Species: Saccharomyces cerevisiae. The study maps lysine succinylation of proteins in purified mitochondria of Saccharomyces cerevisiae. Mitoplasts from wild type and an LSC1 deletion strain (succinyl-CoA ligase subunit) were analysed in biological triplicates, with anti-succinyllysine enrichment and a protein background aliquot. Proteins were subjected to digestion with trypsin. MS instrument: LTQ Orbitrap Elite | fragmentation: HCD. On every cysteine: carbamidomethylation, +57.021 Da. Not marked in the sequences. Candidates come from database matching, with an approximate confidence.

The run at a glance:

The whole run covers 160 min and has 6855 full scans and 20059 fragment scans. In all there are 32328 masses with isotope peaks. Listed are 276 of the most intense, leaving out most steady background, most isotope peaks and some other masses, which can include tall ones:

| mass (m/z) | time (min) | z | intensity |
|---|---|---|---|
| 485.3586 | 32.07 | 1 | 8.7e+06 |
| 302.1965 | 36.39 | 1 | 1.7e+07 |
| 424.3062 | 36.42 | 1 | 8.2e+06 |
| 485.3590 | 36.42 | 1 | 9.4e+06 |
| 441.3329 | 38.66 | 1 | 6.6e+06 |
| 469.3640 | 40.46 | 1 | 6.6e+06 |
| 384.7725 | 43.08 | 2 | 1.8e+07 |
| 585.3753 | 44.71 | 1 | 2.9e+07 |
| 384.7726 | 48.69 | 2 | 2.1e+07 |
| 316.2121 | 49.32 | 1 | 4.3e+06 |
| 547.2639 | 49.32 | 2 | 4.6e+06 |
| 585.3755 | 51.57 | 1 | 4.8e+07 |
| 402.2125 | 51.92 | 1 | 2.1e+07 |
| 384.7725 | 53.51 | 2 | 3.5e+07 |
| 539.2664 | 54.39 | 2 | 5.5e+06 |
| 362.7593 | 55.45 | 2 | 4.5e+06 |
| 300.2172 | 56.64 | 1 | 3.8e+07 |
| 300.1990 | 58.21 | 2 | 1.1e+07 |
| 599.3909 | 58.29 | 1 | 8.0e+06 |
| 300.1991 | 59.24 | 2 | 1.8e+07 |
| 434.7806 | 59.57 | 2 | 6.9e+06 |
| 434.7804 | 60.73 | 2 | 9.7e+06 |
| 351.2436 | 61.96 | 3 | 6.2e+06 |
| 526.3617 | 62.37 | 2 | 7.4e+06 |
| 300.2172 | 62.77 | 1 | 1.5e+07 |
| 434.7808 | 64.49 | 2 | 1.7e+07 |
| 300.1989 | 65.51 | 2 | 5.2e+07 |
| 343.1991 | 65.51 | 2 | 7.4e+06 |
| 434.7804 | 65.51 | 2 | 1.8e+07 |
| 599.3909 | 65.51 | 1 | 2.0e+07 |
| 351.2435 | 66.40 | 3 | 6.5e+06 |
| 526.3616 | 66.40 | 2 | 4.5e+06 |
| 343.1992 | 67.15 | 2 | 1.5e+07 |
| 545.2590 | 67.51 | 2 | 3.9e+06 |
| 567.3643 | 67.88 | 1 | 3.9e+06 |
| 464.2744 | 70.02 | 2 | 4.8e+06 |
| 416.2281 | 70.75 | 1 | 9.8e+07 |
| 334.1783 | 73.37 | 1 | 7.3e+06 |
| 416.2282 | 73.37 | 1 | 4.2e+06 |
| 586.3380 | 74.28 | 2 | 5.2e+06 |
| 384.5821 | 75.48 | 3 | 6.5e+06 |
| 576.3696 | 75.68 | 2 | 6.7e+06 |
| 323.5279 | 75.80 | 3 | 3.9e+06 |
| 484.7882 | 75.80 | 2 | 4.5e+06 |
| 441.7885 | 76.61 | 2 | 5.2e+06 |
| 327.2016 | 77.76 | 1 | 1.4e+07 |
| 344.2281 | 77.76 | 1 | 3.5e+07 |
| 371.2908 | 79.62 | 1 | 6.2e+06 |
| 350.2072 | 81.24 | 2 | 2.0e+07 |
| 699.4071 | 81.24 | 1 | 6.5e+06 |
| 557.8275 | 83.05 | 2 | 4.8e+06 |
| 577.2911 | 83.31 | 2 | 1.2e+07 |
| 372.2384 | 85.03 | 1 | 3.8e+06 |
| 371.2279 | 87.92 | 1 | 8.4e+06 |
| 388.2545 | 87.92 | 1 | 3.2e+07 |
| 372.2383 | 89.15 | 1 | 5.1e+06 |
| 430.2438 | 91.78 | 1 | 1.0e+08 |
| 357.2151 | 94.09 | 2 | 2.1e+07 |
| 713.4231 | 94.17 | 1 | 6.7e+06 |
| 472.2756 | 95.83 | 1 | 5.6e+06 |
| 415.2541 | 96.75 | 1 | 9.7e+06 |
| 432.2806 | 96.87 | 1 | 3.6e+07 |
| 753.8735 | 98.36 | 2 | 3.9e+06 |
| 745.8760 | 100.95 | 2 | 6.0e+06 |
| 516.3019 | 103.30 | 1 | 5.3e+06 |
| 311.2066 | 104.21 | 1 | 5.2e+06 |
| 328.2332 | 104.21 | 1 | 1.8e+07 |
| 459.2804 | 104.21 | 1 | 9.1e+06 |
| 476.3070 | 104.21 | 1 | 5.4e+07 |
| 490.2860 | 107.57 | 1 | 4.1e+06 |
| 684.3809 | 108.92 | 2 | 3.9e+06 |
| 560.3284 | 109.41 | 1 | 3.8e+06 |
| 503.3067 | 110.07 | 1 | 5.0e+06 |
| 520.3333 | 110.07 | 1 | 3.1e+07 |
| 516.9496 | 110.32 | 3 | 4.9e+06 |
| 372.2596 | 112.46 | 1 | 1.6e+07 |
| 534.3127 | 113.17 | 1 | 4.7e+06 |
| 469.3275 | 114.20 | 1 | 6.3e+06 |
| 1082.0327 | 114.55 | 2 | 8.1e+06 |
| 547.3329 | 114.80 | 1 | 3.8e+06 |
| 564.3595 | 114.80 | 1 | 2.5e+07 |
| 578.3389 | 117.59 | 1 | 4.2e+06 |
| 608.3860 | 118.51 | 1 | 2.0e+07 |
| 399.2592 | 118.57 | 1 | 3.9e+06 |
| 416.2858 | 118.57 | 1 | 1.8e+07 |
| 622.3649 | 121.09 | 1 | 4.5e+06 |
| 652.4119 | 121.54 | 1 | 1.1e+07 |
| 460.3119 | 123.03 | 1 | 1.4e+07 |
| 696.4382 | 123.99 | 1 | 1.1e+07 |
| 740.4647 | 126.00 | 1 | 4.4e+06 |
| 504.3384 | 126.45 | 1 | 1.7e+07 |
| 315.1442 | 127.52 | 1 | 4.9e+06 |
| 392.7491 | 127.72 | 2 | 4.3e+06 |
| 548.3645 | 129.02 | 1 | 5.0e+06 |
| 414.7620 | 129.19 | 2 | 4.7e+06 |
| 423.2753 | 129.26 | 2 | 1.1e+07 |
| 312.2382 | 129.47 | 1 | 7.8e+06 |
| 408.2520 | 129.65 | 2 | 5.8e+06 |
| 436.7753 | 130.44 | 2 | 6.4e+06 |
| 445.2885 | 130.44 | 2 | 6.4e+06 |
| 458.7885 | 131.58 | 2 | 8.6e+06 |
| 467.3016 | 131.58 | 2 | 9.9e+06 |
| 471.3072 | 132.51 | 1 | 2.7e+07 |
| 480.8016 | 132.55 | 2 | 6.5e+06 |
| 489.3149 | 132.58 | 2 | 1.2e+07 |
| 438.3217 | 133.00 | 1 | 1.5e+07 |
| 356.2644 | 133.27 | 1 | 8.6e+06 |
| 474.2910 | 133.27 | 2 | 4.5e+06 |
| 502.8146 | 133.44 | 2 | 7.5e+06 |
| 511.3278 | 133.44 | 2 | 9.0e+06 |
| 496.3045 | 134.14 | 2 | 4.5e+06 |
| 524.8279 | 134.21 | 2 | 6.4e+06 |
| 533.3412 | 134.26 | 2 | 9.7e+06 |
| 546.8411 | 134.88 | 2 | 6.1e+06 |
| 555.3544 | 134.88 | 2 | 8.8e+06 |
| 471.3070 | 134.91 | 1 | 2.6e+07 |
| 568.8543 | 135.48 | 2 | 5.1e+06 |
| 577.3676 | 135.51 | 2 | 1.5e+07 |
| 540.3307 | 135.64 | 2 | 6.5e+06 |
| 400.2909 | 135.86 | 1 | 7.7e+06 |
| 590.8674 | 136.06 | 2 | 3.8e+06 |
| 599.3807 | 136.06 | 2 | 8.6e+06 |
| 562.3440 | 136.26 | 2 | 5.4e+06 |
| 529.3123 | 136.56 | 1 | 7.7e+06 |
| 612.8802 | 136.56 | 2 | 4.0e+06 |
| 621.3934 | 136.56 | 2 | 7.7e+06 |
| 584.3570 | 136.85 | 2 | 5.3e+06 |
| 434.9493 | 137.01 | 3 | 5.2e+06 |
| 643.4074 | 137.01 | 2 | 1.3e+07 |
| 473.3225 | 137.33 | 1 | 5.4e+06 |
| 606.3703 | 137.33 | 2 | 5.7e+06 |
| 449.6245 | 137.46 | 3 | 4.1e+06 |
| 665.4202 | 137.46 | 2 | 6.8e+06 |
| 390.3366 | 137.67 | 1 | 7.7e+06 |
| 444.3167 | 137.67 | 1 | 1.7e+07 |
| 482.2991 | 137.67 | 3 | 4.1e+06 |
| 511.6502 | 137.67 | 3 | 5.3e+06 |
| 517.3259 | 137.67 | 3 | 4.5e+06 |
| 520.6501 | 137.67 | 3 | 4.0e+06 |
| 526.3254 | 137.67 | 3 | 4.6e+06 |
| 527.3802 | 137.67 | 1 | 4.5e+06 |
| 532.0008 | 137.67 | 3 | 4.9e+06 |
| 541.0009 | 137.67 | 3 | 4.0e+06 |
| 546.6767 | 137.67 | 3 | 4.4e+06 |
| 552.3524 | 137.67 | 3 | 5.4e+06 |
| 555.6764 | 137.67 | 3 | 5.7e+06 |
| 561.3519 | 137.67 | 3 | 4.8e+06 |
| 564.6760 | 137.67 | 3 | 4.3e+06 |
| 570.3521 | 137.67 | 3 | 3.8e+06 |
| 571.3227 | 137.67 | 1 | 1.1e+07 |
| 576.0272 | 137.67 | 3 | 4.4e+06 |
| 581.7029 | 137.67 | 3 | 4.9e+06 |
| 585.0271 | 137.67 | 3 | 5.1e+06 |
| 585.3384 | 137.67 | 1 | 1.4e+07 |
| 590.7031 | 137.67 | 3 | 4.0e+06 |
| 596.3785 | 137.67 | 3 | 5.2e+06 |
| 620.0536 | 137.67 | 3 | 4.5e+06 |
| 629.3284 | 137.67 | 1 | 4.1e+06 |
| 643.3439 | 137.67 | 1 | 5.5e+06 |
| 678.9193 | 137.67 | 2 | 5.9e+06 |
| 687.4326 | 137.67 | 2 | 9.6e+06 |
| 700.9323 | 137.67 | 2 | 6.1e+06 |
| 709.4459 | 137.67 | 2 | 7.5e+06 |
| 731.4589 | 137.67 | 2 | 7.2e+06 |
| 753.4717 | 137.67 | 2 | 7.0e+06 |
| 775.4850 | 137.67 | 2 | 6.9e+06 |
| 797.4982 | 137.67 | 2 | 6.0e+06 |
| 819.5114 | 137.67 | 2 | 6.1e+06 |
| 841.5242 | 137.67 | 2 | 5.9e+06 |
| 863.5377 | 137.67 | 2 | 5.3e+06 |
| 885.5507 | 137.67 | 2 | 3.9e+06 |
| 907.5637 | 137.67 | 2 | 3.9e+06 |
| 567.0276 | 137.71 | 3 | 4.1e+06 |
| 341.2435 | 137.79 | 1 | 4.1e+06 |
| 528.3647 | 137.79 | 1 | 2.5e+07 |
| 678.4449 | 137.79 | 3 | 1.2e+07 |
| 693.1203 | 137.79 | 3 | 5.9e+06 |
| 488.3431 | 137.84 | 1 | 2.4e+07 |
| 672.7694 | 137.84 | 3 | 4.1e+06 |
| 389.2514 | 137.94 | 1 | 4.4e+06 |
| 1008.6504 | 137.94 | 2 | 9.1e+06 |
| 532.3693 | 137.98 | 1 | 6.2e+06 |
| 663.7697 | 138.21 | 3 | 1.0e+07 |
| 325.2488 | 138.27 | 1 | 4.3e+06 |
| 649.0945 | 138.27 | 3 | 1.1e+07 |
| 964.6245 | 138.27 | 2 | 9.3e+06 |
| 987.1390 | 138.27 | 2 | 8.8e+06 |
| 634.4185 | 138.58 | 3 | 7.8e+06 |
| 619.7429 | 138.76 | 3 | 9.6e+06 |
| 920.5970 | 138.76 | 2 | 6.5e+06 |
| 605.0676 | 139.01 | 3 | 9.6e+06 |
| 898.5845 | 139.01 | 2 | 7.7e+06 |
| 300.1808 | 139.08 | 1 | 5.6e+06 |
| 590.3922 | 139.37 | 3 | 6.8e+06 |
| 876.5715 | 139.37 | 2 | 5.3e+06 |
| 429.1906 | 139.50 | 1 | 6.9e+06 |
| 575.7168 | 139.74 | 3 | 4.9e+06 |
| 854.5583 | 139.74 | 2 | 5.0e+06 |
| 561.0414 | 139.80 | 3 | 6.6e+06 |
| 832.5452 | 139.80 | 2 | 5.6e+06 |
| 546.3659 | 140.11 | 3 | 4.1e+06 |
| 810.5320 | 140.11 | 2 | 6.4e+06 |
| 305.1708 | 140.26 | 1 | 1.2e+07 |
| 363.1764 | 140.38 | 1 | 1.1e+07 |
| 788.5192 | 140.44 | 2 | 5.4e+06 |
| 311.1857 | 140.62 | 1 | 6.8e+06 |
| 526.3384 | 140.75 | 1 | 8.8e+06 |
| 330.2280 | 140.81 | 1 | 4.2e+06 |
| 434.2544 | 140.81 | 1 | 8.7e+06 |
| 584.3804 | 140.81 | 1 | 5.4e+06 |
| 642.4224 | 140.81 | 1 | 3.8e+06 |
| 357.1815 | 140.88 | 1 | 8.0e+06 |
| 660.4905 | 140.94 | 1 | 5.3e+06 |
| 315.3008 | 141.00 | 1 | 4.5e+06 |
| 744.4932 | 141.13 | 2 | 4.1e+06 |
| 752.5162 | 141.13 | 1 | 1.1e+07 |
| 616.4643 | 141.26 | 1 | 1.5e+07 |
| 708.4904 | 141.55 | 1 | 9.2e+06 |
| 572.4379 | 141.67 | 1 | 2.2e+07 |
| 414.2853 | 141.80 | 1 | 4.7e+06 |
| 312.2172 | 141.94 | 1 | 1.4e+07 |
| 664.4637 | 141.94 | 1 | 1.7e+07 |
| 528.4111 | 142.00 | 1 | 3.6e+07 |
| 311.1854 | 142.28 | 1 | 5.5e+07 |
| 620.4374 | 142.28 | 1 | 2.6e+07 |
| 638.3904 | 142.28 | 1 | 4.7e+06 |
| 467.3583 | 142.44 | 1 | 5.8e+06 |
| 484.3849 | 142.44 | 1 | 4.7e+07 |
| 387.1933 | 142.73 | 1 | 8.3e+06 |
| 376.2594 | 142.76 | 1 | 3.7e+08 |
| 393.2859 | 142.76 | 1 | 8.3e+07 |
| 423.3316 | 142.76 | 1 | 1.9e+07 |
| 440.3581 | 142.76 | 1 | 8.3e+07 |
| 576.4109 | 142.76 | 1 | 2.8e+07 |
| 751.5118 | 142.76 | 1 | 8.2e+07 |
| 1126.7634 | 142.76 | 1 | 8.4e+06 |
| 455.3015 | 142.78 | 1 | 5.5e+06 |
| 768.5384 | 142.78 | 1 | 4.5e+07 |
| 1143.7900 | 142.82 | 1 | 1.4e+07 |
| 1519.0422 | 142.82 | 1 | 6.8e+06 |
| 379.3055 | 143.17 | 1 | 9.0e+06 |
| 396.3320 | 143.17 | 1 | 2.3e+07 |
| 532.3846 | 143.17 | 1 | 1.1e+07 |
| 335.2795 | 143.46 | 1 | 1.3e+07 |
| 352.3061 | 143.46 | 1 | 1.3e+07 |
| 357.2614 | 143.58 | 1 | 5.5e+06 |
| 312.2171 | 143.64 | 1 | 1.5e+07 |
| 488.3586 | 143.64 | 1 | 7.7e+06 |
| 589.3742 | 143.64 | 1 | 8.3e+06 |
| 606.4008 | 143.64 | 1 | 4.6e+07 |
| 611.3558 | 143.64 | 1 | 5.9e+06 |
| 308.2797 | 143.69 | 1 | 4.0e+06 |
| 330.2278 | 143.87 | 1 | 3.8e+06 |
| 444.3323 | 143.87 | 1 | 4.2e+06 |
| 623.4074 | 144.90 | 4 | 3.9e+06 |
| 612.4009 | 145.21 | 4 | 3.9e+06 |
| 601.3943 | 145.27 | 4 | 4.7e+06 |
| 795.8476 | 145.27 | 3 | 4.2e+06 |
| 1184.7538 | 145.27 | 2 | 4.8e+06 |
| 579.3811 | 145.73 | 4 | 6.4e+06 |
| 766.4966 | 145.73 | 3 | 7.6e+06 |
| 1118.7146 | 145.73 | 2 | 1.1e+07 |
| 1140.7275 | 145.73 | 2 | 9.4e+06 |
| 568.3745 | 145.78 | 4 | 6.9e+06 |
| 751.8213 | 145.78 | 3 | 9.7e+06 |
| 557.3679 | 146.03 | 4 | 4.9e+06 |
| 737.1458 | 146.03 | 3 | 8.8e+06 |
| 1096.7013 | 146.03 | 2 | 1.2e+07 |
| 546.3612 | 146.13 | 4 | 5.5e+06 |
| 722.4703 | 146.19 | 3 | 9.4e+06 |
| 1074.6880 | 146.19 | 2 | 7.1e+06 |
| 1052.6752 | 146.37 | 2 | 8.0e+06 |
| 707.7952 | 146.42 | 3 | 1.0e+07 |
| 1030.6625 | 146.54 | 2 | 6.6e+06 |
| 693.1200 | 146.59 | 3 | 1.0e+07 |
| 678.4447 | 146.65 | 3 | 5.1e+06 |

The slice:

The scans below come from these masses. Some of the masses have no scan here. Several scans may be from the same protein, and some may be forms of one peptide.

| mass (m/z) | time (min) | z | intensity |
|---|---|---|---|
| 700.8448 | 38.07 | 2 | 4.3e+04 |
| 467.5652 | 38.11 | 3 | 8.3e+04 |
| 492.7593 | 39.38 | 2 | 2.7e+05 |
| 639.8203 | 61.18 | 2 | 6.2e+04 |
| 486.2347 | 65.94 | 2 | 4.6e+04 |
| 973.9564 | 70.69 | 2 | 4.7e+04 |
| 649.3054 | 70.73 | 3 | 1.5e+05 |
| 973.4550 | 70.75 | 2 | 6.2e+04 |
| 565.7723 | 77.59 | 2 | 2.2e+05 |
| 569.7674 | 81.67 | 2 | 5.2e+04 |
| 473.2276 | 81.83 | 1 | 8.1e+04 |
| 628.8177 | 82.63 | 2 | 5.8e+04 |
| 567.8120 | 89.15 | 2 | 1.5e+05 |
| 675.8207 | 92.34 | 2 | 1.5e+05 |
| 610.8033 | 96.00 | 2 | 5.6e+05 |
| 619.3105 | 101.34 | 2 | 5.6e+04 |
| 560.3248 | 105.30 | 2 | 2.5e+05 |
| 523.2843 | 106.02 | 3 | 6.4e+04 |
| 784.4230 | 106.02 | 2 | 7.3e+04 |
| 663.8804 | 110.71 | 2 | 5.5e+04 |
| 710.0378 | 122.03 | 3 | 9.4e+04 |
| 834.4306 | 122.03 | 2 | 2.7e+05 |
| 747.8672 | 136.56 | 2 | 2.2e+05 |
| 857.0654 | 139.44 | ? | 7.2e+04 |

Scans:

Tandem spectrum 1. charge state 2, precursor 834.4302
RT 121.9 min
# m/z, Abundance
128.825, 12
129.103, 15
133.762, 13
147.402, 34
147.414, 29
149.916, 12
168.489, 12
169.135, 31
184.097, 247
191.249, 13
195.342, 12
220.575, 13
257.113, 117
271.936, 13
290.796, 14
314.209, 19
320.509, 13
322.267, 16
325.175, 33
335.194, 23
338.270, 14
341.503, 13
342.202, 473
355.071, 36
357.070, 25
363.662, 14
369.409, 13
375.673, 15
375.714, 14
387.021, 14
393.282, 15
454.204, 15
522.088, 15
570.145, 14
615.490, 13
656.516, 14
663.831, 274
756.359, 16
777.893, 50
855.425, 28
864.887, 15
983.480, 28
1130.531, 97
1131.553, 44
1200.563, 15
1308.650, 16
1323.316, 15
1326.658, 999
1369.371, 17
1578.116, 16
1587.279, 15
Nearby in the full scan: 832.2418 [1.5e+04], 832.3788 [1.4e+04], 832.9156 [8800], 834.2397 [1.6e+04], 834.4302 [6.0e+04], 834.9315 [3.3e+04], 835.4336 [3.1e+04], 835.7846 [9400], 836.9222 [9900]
Marked peaks:
| m/z | ion |
|---|---|
| 335.194 | y3 +STK |
| 855.425 | y7 |
| 983.480 | y8 +Q |
| 1130.531 | y9 +F |
| 1326.658 | y11 +PV |
| 663.831 | y11^2+ |
| 777.893 | y12^2+ +K[Succinyl] |
| 342.202 | b2 +LK[Succinyl] |
| 129.103 | y1-18 |
| 1308.650 | y11-18 |
| 325.175 | b2-17 |
| 314.209 | a2 |
Likeliest peptide: LK[Succinyl]PVFQDLYESTK (high)

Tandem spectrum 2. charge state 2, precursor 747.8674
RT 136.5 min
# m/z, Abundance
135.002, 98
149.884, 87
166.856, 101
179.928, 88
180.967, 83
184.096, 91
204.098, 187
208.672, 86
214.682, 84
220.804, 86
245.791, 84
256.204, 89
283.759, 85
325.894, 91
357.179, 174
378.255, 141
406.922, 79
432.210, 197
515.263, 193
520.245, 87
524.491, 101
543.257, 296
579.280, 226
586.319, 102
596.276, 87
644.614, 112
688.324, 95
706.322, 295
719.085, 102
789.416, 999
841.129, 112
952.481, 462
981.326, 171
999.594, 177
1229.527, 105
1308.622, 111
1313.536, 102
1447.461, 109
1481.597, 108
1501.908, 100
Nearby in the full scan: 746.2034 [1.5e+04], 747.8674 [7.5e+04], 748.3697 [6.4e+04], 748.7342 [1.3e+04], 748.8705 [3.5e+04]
Marked peaks:
| m/z | ion |
|---|---|
| 204.098 | y2 +NA |
| 432.210 | y3 +K[Succinyl] |
| 579.280 | y4 +F |
| 789.416 | y6 +PI |
| 952.481 | y7 +Y |
| 357.179 | b4 |
| 543.257 | b5 +W |
| 706.322 | b6 +Y |
| 515.263 | a5 |
Likeliest peptide: GALDWYPIFK[Succinyl]NA (high)

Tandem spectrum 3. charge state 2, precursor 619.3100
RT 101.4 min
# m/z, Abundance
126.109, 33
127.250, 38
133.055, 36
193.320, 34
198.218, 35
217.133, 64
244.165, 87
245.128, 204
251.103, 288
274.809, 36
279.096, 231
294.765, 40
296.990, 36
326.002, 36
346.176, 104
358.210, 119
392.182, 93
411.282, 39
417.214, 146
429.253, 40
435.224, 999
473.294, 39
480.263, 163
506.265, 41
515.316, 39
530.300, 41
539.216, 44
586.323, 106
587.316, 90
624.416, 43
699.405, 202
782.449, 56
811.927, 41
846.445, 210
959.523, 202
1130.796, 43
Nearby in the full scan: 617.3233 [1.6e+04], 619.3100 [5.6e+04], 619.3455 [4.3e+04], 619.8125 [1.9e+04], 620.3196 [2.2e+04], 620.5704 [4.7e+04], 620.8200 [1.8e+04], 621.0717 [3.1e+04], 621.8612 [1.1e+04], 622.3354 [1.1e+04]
Marked peaks:
| m/z | ion |
|---|---|
| 244.165 | y2 +PK |
| 358.210 | y3 +N |
| 586.323 | y4 +K[Succinyl] |
| 699.405 | y5 +L |
| 846.445 | y6 +M[Oxidation] |
| 959.523 | y7 +L |
| 480.263 | y7^2+ |
| 279.096 | b2 +DY |
| 392.182 | b3 +L |
| 539.216 | b4 +M[Oxidation] |
| 251.103 | a2 |
Likeliest peptide: DYLM[Oxidation]LK[Succinyl]NPK (high)

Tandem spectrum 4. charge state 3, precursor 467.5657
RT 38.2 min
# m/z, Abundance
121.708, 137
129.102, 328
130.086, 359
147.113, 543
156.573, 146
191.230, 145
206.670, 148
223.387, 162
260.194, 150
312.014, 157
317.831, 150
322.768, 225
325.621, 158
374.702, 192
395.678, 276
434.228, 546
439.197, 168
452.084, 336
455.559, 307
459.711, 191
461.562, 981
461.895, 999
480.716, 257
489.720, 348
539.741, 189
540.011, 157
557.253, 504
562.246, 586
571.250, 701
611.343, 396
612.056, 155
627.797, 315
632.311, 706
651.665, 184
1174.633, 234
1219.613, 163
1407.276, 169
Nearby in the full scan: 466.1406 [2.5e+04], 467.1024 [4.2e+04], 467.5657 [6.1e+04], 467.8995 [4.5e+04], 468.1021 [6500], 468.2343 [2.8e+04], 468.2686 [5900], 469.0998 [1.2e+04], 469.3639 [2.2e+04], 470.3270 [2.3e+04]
Marked peaks:
| m/z | ion |
|---|---|
| 147.113 | y1 +K |
| 260.194 | y2 +L |
| 611.343 | y5 +STY |
| 374.702 | y6^2+ +H |
| 632.311 | y10^2+ |
| 395.678 | b6^2+ |
| 439.197 | b7^2+ +S |
| 489.720 | b8^2+ +T |
| 571.250 | b9^2+ +Y |
| 627.797 | b10^2+ +L |
| 129.102 | y1-18 |
| 130.086 | y1-17 |
| 480.716 | b8-18^2+ |
| 562.246 | b9-18^2+ |
| 461.562 | p-18^3+ |
| 461.895 | p-17^3+ |
Likeliest peptide: HSAK[Succinyl]EHSTYLK (very high)

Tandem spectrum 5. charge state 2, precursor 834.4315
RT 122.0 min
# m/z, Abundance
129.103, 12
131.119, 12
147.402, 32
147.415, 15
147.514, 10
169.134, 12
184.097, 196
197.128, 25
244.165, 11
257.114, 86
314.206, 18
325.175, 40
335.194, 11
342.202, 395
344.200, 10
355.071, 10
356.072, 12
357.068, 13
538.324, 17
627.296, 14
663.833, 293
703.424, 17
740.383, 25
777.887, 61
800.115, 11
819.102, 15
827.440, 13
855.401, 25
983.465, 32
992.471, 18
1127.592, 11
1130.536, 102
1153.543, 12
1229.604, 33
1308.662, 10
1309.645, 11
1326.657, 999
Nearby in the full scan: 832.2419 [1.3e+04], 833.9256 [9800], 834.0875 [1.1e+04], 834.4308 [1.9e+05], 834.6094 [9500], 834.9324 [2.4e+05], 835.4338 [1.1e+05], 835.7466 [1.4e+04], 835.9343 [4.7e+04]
The same precursor as scan 1 and at about the same time. Shared peaks include that scan's b2, y3, y8, y9, y11, y11^2+ and y12^2+.
Marked peaks:
| m/z | ion |
|---|---|
| 335.194 | y3 +STK |
| 627.296 | y5 +YE |
| 740.383 | y6 +L |
| 983.465 | y8 +QD |
| 1130.536 | y9 +F |
| 1229.604 | y10 +V |
| 1326.657 | y11 +P |
| 663.833 | y11^2+ |
| 777.887 | y12^2+ +K[Succinyl] |
| 342.202 | b2 +LK[Succinyl] |
| 538.324 | b4 +PV |
| 129.103 | y1-18 |
| 325.175 | b2-17 |
| 314.206 | a2 |
| 169.134 | internal PV-28 |
| 197.128 | internal PV |
| 344.200 | internal PVF |
Likeliest peptide: LK[Succinyl]PVFQDLYESTK (high)

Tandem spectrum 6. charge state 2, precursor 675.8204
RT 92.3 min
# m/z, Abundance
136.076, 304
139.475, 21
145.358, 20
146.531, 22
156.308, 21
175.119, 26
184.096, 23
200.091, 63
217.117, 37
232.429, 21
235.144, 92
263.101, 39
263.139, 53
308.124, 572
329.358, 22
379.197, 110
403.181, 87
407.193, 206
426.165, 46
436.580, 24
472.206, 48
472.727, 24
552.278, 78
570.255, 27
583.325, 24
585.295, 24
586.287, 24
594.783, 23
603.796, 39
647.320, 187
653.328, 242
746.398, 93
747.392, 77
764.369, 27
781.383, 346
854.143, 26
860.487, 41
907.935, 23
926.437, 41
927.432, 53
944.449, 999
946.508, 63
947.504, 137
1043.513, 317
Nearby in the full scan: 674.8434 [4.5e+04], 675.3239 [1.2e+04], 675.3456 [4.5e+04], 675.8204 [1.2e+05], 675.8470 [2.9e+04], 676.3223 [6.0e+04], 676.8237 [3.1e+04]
Marked peaks:
| m/z | ion |
|---|---|
| 175.119 | y1 +R |
| 552.278 | y4 +TFE |
| 653.328 | y5 +T |
| 781.383 | y6 +Q |
| 944.449 | y7 +Y |
| 472.727 | y7^2+ |
| 1043.513 | y8 +V |
| 603.796 | y9^2+ +Y |
| 308.124 | b3 +SGY |
| 407.193 | b4 +V |
| 570.255 | b5 +Y |
| 926.437 | y7-18 |
| 927.432 | y7-17 |
| 594.783 | y9-18^2+ |
| 379.197 | a4 |
| 235.144 | internal YV-28 |
| 263.139 | internal YV |
| 136.076 | immonium Y |
Likeliest peptide: SGYVYQTTFER (very high)

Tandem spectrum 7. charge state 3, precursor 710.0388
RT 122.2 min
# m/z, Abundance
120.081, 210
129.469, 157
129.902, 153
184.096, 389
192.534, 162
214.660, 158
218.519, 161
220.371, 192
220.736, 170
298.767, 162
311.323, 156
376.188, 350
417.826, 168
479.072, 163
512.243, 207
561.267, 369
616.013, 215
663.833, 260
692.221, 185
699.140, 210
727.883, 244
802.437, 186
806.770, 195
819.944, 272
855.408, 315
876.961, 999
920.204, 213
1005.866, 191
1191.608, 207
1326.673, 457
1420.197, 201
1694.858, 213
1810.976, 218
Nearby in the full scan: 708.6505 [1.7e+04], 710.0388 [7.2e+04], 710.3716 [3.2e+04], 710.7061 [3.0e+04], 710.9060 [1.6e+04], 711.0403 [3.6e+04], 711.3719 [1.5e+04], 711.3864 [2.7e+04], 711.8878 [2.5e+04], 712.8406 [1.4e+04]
Marked peaks:
| m/z | ion |
|---|---|
| 855.408 | y7 |
| 1326.673 | y11 |
| 663.833 | y11^2+ |
| 727.883 | y12^2+ +K |
| 819.944 | y14^2+ +AL |
| 876.961 | y15^2+ +N |
| 376.188 | b2 +FK[Succinyl] |
| 561.267 | b4 +NA |
| 802.437 | b6 +LK |
| 120.081 | immonium F |
Likeliest peptide: FK[Succinyl]NALKPVFQDLYESTK (low)

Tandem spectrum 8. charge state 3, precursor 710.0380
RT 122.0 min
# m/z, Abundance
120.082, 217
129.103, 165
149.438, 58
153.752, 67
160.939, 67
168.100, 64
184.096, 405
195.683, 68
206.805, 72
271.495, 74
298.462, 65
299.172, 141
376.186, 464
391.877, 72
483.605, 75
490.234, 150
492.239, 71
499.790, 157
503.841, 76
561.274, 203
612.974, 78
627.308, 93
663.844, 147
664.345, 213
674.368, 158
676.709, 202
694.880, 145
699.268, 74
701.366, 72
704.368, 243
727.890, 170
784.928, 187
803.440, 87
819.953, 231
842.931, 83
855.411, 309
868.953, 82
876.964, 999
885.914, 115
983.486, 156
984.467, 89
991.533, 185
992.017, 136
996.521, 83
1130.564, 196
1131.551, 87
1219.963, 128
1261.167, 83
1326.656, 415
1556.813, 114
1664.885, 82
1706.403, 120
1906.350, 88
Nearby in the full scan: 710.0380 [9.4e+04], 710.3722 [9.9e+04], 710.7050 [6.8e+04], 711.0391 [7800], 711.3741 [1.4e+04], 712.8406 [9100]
Compared with scan 5, this peptide measures about 460.24 Da heavier. The two peak together, so the shorter may have broken off the longer in the ion source. Shared peaks include scan 5's y5, y8, y11 and y11^2+.
Marked peaks:
| m/z | ion |
|---|---|
| 168.100 | y3^2+ +STK |
| 627.308 | y5 +YE |
| 855.411 | y7 +DL |
| 983.486 | y8 +Q |
| 492.239 | y8^2+ |
| 1130.564 | y9 +F |
| 1326.656 | y11 +PV |
| 663.844 | y11^2+ |
| 727.890 | y12^2+ +K |
| 819.953 | y14^2+ +AL |
| 876.964 | y15^2+ +N |
| 376.186 | b2 +FK[Succinyl] |
| 490.234 | b3 +N |
| 561.274 | b4 +A |
| 674.368 | b5 +L |
| 499.790 | b8^2+ +KPV |
| 694.880 | b11^2+ +FQD |
| 1664.885 | b13 +LY |
| 129.103 | y1-18 |
| 704.368 | p-17^3+ |
| 299.172 | internal NAL |
| 120.082 | immonium F |
| 664.345 | y11^2+ 13C |
Likeliest peptide: FK[Succinyl]NALKPVFQDLYESTK (high)

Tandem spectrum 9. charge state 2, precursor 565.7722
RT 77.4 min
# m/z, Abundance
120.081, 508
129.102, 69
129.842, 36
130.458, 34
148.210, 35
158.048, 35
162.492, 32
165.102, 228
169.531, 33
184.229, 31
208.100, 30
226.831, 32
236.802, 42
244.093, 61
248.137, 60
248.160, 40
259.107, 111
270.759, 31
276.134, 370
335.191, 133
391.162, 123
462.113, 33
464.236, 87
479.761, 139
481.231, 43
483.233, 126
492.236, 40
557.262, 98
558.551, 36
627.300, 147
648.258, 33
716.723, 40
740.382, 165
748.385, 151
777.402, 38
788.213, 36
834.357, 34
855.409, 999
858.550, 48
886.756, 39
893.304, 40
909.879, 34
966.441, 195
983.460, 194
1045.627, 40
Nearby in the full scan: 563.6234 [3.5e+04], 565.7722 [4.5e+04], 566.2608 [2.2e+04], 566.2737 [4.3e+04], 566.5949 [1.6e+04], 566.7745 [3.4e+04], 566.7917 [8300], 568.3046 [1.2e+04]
Compared with scan 1, this peptide measures about 537.32 Da lighter. Shared peaks include that scan's y3, y7 and y8.
Marked peaks:
| m/z | ion |
|---|---|
| 248.160 | y2 +TK |
| 335.191 | y3 +S |
| 464.236 | y4 +E |
| 627.300 | y5 +Y |
| 740.382 | y6 +L |
| 855.409 | y7 +D |
| 983.460 | y8 +Q |
| 492.236 | y8^2+ |
| 276.134 | b2 +FQ |
| 391.162 | b3 +D |
| 129.102 | y1-18 |
| 966.441 | y8-17 |
| 483.233 | y8-18^2+ |
| 259.107 | b2-17 |
| 248.137 | a2 |
| 557.262 | p-17^2+ |
| 244.093 | internal QD |
| 120.081 | immonium F |
Likeliest peptide: FQDLYESTK (very high)

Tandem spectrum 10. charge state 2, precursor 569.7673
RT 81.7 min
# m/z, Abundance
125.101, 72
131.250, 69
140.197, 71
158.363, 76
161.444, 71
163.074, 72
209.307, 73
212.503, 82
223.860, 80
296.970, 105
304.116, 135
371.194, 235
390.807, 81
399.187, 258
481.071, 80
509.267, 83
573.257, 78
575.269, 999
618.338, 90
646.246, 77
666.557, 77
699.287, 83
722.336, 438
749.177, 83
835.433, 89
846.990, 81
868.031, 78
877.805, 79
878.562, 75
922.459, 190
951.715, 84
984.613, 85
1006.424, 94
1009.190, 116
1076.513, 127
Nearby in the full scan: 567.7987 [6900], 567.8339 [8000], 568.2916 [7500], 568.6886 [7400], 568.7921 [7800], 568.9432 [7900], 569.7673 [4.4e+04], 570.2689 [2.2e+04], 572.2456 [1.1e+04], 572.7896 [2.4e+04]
Marked peaks:
| m/z | ion |
|---|---|
| 575.269 | y5 |
| 722.336 | y6 +F |
| 835.433 | y7 +L |
| 922.459 | y8 +S |
| 304.116 | b3 +ESS |
| 399.187 | b4-18 |
Likeliest peptide: ESSLFPEDSK (high)

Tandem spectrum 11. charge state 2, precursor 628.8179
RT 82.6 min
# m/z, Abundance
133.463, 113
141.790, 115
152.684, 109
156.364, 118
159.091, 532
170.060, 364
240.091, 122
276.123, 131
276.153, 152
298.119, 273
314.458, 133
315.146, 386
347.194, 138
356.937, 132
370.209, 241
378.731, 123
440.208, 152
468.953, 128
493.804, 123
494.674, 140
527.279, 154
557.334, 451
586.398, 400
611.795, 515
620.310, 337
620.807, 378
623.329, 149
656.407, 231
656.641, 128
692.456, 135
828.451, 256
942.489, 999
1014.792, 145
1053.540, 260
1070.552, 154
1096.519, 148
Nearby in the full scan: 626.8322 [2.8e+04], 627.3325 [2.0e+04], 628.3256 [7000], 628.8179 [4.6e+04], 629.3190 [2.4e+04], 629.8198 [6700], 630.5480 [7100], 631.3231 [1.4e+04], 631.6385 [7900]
Marked peaks:
| m/z | ion |
|---|---|
| 276.153 | y2 +EK |
| 347.194 | y3 +A |
| 557.334 | y5 +PI |
| 656.407 | y6 +V |
| 828.451 | y8 +GD |
| 942.489 | y9 +N |
| 1070.552 | y10 +Q |
| 315.146 | b2 +WQ |
| 1053.540 | y10-17 |
| 298.119 | b2-17 |
| 620.310 | p-17^2+ |
| 159.091 | immonium W |
| 620.807 | p-17^2+ 13C |
Likeliest peptide: WQNGDVPIAEK (very high)

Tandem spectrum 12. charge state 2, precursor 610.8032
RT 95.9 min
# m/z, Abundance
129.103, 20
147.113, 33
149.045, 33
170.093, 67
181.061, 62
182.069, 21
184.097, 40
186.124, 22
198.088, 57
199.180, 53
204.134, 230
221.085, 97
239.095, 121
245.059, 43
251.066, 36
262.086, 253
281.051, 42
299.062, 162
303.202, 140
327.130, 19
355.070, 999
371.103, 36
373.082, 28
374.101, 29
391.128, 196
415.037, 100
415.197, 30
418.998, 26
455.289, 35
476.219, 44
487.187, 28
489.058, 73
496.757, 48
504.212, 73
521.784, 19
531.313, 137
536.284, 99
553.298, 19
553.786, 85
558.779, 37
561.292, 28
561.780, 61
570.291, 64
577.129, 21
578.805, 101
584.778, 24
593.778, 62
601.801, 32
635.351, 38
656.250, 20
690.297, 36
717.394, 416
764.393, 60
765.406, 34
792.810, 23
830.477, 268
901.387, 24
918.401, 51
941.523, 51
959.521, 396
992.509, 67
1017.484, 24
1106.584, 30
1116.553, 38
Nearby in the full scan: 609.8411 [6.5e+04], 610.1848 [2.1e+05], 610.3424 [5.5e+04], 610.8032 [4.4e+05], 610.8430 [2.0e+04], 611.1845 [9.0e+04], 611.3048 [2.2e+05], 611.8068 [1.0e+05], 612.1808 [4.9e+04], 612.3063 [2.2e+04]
Marked peaks:
| m/z | ion |
|---|---|
| 147.113 | y1 +K |
| 204.134 | y2 +G |
| 303.202 | y3 +V |
| 531.313 | y4 +K[Succinyl] |
| 717.394 | y5 +W |
| 830.477 | y6 +I |
| 959.521 | y7 +E |
| 553.786 | y8^2+ +M[Oxidation] |
| 262.086 | b2 +NM[Oxidation] |
| 391.128 | b3 +E |
| 504.212 | b4 +I |
| 690.297 | b5 +W |
| 918.401 | b6 +K[Succinyl] |
| 129.103 | y1-18 |
| 186.124 | y2-18 |
| 521.784 | y8-64^2+ |
| 198.088 | b2-64 |
| 245.059 | b2-17 |
| 327.130 | b3-64 |
| 374.101 | b3-17 |
| 487.187 | b4-17 |
| 476.219 | a4 |
| 578.805 | p-64^2+ |
| 601.801 | p-18^2+ |
| 415.197 | internal WK[Succinyl] |
Likeliest peptide: NM[Oxidation]EIWK[Succinyl]VGK (very high)

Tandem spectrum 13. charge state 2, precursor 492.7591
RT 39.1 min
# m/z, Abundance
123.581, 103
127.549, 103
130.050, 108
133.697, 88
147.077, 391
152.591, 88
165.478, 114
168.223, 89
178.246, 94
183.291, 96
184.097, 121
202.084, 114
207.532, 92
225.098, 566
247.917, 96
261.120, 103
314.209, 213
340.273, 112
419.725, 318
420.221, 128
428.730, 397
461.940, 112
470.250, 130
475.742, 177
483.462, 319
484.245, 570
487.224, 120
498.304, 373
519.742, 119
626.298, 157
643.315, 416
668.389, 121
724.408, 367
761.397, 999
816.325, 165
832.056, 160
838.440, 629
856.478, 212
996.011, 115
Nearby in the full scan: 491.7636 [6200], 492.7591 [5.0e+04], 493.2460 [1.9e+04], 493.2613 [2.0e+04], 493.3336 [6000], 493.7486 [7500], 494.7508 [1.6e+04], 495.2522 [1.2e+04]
Marked peaks:
| m/z | ion |
|---|---|
| 147.077 | y1 +Q |
| 261.120 | y2 +N |
| 487.224 | y4 +PE |
| 643.315 | y5 +R |
| 498.304 | b3 +K[Succinyl]LR |
| 724.408 | b5 +PE |
| 838.440 | b6 +N |
| 419.725 | b6^2+ |
| 130.050 | y1-17 |
| 626.298 | y5-17 |
| 314.209 | a2 |
| 484.245 | p-17^2+ |
Likeliest peptide: K[Succinyl]LRPENQ (high)

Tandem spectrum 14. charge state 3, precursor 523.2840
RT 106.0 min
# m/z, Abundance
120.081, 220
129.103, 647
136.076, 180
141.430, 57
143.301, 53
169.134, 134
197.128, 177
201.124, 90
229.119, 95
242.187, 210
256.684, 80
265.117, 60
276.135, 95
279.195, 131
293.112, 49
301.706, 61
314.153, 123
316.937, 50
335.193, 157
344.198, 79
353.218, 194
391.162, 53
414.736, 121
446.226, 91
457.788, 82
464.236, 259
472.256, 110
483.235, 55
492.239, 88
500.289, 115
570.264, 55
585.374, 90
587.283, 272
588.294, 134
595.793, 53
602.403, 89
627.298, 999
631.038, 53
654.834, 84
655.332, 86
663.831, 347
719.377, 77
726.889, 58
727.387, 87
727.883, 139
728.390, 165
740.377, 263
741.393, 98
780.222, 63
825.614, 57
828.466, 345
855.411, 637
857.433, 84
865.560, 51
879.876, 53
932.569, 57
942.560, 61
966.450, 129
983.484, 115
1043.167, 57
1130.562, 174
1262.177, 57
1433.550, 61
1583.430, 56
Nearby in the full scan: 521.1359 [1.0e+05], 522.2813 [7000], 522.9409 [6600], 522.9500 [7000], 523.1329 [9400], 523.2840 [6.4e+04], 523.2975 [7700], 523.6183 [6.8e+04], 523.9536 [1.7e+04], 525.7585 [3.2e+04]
Against scan 1, the neutral mass is about 100.02 Da lighter. The peaks in common include scan 1's y3, y7 and y11^2+. Shifted by that mass, divided by the ion's charge: that scan's b2 to 242.187, y12^2+ to 727.883.
Marked peaks:
| m/z | ion |
|---|---|
| 335.193 | y3 +STK |
| 464.236 | y4 +E |
| 627.298 | y5 +Y |
| 314.153 | y5^2+ |
| 740.377 | y6 +L |
| 855.411 | y7 +D |
| 492.239 | y8^2+ +Q |
| 663.831 | y11^2+ +PVF |
| 727.883 | y12^2+ +K |
| 242.187 | b2 +LK |
| 585.374 | b5 +PVF |
| 828.466 | b7 +QD |
| 414.736 | b7^2+ |
| 129.103 | y1-18 |
| 446.226 | y4-18 |
| 966.450 | y8-17 |
| 483.235 | y8-18^2+ |
| 654.834 | y11-18^2+ |
| 169.134 | internal PV-28 |
| 197.128 | internal PV |
| 201.124 | internal DL-28 |
| 229.119 | internal DL |
| 265.117 | internal YE-28 |
| 276.135 | internal FQ |
| 293.112 | internal YE |
| 344.198 | internal PVF |
| 391.162 | internal FQD |
| 472.256 | internal PVFQ |
| 587.283 | internal PVFQD |
| 120.081 | immonium F |
| 136.076 | immonium Y |
| 655.332 | y11-18^2+ 13C |
| 728.390 | y12^2+ 13C |
Likeliest peptide: LKPVFQDLYESTK (very high)

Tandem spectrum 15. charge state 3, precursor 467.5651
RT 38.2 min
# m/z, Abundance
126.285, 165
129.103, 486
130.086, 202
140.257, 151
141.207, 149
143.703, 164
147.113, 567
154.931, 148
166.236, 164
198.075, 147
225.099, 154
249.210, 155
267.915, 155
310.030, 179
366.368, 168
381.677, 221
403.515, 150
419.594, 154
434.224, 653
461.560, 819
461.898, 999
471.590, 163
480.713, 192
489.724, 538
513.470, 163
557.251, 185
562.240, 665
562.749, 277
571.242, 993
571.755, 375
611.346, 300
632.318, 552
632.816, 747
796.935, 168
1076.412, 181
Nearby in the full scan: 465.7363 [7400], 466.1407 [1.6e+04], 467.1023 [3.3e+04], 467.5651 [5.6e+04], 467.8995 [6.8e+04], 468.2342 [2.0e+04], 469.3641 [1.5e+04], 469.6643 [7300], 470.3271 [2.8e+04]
The same precursor as scan 4 and at about the same time. Recurring here: that scan's b8^2+, b9^2+, y1, y5 and y10^2+.
Marked peaks:
| m/z | ion |
|---|---|
| 147.113 | y1 +K |
| 611.346 | y5 |
| 632.318 | y10^2+ |
| 225.099 | b2 +HS |
| 489.724 | b8^2+ |
| 571.242 | b9^2+ +Y |
| 129.103 | y1-18 |
| 130.086 | y1-17 |
| 480.713 | b8-18^2+ |
| 562.240 | b9-18^2+ |
| 562.749 | b9-17^2+ |
| 461.560 | p-18^3+ |
| 461.898 | p-17^3+ |
| 632.816 | y10^2+ 13C |
Likeliest peptide: HSAK[Succinyl]EHSTYLK (very high)

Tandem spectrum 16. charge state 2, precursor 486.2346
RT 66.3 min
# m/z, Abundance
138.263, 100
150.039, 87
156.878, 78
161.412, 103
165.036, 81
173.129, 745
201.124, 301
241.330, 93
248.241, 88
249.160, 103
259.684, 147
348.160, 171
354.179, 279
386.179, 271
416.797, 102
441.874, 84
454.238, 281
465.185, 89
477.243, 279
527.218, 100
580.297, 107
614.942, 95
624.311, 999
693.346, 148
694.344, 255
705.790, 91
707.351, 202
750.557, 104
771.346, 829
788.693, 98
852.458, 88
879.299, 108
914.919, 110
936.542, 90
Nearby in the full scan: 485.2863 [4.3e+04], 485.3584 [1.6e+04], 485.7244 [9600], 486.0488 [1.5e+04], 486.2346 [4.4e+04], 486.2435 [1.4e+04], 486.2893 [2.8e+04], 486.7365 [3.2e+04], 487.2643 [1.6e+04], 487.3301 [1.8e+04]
Marked peaks:
| m/z | ion |
|---|---|
| 477.243 | y4 |
| 624.311 | y5 +F |
| 771.346 | y6 +M[Oxidation] |
| 386.179 | y6^2+ |
| 201.124 | b2 +SL |
| 348.160 | b3 +M[Oxidation] |
| 707.351 | y6-64 |
| 354.179 | y6-64^2+ |
| 173.129 | a2 |
| 454.238 | p-64^2+ |
Likeliest peptide: SLM[Oxidation]FNTSR (low)

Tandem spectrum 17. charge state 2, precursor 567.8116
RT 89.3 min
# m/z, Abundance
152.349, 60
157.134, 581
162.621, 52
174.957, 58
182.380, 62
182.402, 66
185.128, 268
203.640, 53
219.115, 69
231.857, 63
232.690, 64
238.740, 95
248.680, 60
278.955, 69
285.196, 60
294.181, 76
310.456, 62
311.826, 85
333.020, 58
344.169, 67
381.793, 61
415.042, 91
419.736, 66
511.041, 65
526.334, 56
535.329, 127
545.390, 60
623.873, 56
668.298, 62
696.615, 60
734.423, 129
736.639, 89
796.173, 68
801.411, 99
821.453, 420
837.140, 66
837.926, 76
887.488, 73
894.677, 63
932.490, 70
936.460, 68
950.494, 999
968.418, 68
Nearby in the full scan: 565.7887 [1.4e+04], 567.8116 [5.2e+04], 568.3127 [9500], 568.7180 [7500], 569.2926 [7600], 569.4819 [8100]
Marked peaks:
| m/z | ion |
|---|---|
| 294.181 | y2 +FK |
| 535.329 | y4 +LQ |
| 734.423 | y6 +AQ |
| 821.453 | y7 +S |
| 950.494 | y8 +E |
| 185.128 | b2 +AI |
| 932.490 | y8-18 |
| 157.134 | a2 |
Likeliest peptide: AIESAQLQFK (very high)

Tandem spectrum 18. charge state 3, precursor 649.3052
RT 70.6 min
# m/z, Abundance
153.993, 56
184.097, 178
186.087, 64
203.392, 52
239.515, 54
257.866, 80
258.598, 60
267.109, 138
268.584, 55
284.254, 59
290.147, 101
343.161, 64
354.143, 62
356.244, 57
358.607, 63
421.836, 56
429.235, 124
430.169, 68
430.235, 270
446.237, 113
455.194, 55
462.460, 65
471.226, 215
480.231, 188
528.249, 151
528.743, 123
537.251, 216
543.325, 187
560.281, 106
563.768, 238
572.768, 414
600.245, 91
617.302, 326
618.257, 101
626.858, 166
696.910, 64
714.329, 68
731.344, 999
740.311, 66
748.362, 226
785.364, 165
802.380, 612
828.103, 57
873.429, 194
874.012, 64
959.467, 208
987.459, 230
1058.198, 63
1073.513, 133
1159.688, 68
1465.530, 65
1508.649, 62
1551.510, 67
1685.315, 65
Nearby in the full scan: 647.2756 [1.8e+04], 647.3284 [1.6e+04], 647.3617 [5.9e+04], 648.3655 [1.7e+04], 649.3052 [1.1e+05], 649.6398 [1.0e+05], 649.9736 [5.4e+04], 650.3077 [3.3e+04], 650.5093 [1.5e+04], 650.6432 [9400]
Marked peaks:
| m/z | ion |
|---|---|
| 290.147 | y2 +DR |
| 446.237 | y4 +GV |
| 560.281 | y5 +N |
| 617.302 | y6 +G |
| 802.380 | y8 +AN |
| 873.429 | y9 +A |
| 987.459 | y10 +N |
| 267.109 | b2 +EH |
| 354.143 | b3 +S |
| 455.194 | b4 +T |
| 618.257 | b5 +Y |
| 731.344 | b6 +L |
| 480.231 | b7^2+ +K[Succinyl] |
| 537.251 | b8^2+ +N |
| 572.768 | b9^2+ +A |
| 714.329 | y7-17 |
| 785.364 | y8-17 |
| 600.245 | b5-18 |
| 471.226 | b7-18^2+ |
| 528.249 | b8-18^2+ |
| 528.743 | b8-17^2+ |
| 563.768 | b9-18^2+ |
| 186.087 | internal NA |
| 343.161 | internal K[Succinyl]N |
Likeliest peptide: EHSTYLK[Succinyl]NAANGNGVDR (very high)

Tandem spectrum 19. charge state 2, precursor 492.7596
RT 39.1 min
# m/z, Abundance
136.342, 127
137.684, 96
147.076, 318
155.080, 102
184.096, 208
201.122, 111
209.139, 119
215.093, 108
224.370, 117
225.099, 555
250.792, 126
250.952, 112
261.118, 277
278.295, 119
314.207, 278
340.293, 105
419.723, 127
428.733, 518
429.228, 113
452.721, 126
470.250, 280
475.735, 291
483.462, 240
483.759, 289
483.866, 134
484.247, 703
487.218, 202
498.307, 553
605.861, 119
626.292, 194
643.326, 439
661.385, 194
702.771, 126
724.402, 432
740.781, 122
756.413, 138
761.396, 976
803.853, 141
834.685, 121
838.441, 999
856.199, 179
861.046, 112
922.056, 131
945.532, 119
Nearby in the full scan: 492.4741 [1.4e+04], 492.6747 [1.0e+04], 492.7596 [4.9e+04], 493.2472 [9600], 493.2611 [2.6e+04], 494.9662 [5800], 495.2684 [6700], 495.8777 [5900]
The same precursor as scan 13 and at about the same time. The peaks in common include scan 13's b3, b5, b6, b6^2+, y1, y2, y4 and y5.
Marked peaks:
| m/z | ion |
|---|---|
| 147.076 | y1 +Q |
| 261.118 | y2 +N |
| 487.218 | y4 +PE |
| 643.326 | y5 +R |
| 756.413 | y6 +L |
| 498.307 | b3 +K[Succinyl]LR |
| 724.402 | b5 +PE |
| 838.441 | b6 +N |
| 419.723 | b6^2+ |
| 626.292 | y5-17 |
| 201.122 | a1 |
| 314.207 | a2 |
| 483.759 | p-18^2+ |
| 484.247 | p-17^2+ |
Likeliest peptide: K[Succinyl]LRPENQ (very high)

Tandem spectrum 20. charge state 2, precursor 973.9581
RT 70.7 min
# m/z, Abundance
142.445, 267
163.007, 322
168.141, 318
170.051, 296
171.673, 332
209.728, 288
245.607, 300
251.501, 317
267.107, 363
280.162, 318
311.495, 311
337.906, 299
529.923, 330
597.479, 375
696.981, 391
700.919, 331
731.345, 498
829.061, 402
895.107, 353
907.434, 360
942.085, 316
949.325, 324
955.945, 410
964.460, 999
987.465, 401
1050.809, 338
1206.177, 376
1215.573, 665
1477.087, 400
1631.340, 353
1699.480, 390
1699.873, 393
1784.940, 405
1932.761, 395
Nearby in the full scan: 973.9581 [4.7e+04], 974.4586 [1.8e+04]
Marked peaks:
| m/z | ion |
|---|---|
| 987.465 | y10 |
| 267.107 | b2 +EH |
| 731.345 | b6 |
| 1215.573 | b10 |
| 964.460 | p-18^2+ |
Likeliest peptide: EHSTYLK[Succinyl]NAANGNGVDR picked at isotope +1 (low)

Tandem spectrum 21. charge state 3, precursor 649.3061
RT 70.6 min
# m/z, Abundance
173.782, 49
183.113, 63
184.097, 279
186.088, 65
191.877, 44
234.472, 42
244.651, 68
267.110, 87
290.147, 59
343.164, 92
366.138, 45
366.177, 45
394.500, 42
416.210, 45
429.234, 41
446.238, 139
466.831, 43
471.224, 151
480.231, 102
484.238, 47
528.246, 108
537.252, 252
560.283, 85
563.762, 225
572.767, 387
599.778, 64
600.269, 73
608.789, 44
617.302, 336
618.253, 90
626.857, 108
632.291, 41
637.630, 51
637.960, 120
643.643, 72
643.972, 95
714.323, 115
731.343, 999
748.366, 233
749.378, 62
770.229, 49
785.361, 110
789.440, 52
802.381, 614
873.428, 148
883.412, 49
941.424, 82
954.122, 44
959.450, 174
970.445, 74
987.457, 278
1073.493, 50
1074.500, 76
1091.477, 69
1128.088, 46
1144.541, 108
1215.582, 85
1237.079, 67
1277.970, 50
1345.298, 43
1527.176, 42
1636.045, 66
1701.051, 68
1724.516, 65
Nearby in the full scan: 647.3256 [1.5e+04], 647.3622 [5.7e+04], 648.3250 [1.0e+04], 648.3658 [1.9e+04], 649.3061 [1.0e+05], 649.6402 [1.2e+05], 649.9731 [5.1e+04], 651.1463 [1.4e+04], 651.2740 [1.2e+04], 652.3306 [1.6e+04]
The same precursor as scan 18 and at about the same time. Recurring here: scan 18's b9^2+, y2, y4, y5, y6, y8, y9 and y10.
Marked peaks:
| m/z | ion |
|---|---|
| 290.147 | y2 +DR |
| 446.238 | y4 +GV |
| 560.283 | y5 +N |
| 617.302 | y6 +G |
| 802.381 | y8 +AN |
| 873.428 | y9 +A |
| 987.457 | y10 +N |
| 267.110 | b2 +EH |
| 618.253 | b5 +STY |
| 731.343 | b6 +L |
| 366.177 | b6^2+ |
| 959.450 | b7 +K[Succinyl] |
| 480.231 | b7^2+ |
| 1073.493 | b8 +N |
| 537.252 | b8^2+ |
| 1144.541 | b9 +A |
| 572.767 | b9^2+ |
| 1215.582 | b10 +A |
| 600.269 | y6-17 |
| 714.323 | y7-17 |
| 785.361 | y8-17 |
| 970.445 | y10-17 |
| 941.424 | b7-18 |
| 471.224 | b7-18^2+ |
| 528.246 | b8-18^2+ |
| 563.762 | b9-18^2+ |
| 599.778 | b10-17^2+ |
| 643.643 | p-17^3+ |
| 186.088 | internal NA |
| 343.164 | internal K[Succinyl]N |
| 643.972 | p-17^3+ 13C |
Likeliest peptide: EHSTYLK[Succinyl]NAANGNGVDR (very high)

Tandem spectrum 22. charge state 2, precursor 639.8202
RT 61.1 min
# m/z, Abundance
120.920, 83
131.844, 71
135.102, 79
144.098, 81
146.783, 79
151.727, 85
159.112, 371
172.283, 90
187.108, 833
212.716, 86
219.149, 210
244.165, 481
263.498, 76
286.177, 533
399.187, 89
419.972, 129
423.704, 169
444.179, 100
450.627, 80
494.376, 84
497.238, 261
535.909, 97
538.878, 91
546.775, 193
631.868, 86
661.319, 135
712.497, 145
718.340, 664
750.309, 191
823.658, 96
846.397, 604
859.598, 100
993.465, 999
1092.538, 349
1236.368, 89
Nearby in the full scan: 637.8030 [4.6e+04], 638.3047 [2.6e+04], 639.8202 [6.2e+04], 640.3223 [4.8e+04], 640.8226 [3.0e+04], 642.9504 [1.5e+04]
Marked peaks:
| m/z | ion |
|---|---|
| 244.165 | y2 +PK |
| 661.319 | y6 |
| 718.340 | y7 +G |
| 846.397 | y8 +Q |
| 423.704 | y8^2+ |
| 993.465 | y9 +F |
| 497.238 | y9^2+ |
| 1092.538 | y10 +V |
| 546.775 | y10^2+ |
| 187.108 | b2 +SV |
| 286.177 | b3 +V |
| 159.112 | a2 |
Likeliest peptide: SVVFQGSQSDPK (very high)

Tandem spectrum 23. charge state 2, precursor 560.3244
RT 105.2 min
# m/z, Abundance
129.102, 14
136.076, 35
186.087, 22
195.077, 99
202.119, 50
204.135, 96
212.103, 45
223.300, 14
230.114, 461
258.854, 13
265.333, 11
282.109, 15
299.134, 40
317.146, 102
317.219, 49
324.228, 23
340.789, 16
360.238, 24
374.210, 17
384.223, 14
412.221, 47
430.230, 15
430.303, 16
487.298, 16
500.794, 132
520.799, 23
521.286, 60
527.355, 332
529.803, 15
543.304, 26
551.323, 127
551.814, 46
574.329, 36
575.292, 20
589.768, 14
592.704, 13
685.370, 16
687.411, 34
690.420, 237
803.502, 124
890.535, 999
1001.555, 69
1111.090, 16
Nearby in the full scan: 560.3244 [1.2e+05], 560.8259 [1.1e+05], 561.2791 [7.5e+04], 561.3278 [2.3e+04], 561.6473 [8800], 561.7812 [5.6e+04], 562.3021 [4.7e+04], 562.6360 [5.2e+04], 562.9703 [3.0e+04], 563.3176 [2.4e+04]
Marked peaks:
| m/z | ion |
|---|---|
| 204.135 | y2 +GK |
| 317.219 | y3 +I |
| 430.303 | y4 +L |
| 527.355 | y5 +P |
| 690.420 | y6 +Y |
| 803.502 | y7 +L |
| 890.535 | y8 +S |
| 230.114 | b2 +TQ |
| 317.146 | b3 +S |
| 430.230 | b4 +L |
| 129.102 | y1-18 |
| 500.794 | y9-18^2+ |
| 212.103 | b2-18 |
| 299.134 | b3-18 |
| 412.221 | b4-18 |
| 202.119 | a2 |
| 551.323 | p-18^2+ |
| 551.814 | p-17^2+ |
| 324.228 | internal PLI |
| 374.210 | internal LYP |
| 136.076 | immonium Y |
Likeliest peptide: TQSLYPLIGK (very high)

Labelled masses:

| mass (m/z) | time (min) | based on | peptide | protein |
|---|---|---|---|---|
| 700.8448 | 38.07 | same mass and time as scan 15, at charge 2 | HSAK[Succinyl]EHSTYLK | CAT2 |
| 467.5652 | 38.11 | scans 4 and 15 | HSAK[Succinyl]EHSTYLK | CAT2 |
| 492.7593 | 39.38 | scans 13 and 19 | K[Succinyl]LRPENQ | ILV5 |
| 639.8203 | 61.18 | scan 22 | SVVFQGSQSDPK | CAT2 |
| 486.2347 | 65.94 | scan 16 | SLM[Oxidation]FNTSR (uncertain) | CAT2, if the peptide is right |
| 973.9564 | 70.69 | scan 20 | EHSTYLK[Succinyl]NAANGNGVDR picked at isotope +1 (only a guess) | CAT2, if the peptide is right |
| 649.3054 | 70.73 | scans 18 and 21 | EHSTYLK[Succinyl]NAANGNGVDR | CAT2 |
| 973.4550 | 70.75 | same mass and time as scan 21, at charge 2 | EHSTYLK[Succinyl]NAANGNGVDR | CAT2 |
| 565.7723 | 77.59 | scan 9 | FQDLYESTK | ILV5 |
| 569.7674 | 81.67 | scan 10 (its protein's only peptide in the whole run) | ESSLFPEDSK | ATG33 (rests on one peptide) |
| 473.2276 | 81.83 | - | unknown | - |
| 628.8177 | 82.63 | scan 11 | WQNGDVPIAEK | CAT2 |
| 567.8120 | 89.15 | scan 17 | AIESAQLQFK | CAT2 |
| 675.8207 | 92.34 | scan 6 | SGYVYQTTFER | ILV5 |
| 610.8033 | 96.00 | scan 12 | NM[Oxidation]EIWK[Succinyl]VGK | ILV5 |
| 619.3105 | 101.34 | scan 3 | DYLM[Oxidation]LK[Succinyl]NPK | MDH3 |
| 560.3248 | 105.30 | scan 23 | TQSLYPLIGK | ILV5 |
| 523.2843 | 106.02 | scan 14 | LKPVFQDLYESTK | ILV5 |
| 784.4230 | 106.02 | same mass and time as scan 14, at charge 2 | LKPVFQDLYESTK | ILV5 |
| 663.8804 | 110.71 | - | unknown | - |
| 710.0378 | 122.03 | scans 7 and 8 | FK[Succinyl]NALKPVFQDLYESTK | ILV5 |
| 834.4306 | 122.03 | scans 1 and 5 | LK[Succinyl]PVFQDLYESTK | ILV5 |
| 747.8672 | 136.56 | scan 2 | GALDWYPIFK[Succinyl]NA | ILV5 |
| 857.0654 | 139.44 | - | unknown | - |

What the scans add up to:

- Scans 1, 2, 5, 6, 8, 9, 12, 13, 14, 19 and 23: 8 peptides of Ketol-acid reductoisomerase, mitochondrial (ILV5, P06168). These scans cover residues 240-250, 297-306, 323-347, 377-385 and 389-395 of its 395 residues. Scan 7 may belong here too.
- Scans 4, 11, 15, 17, 18, 21 and 22: 5 peptides of Carnitine O-acetyltransferase, mitochondrial (CAT2, P32796). These scans cover residues 277-288, 434-443, 524-534 and 540-560 of its 670 residues. Scans 16 and 20 may belong here too.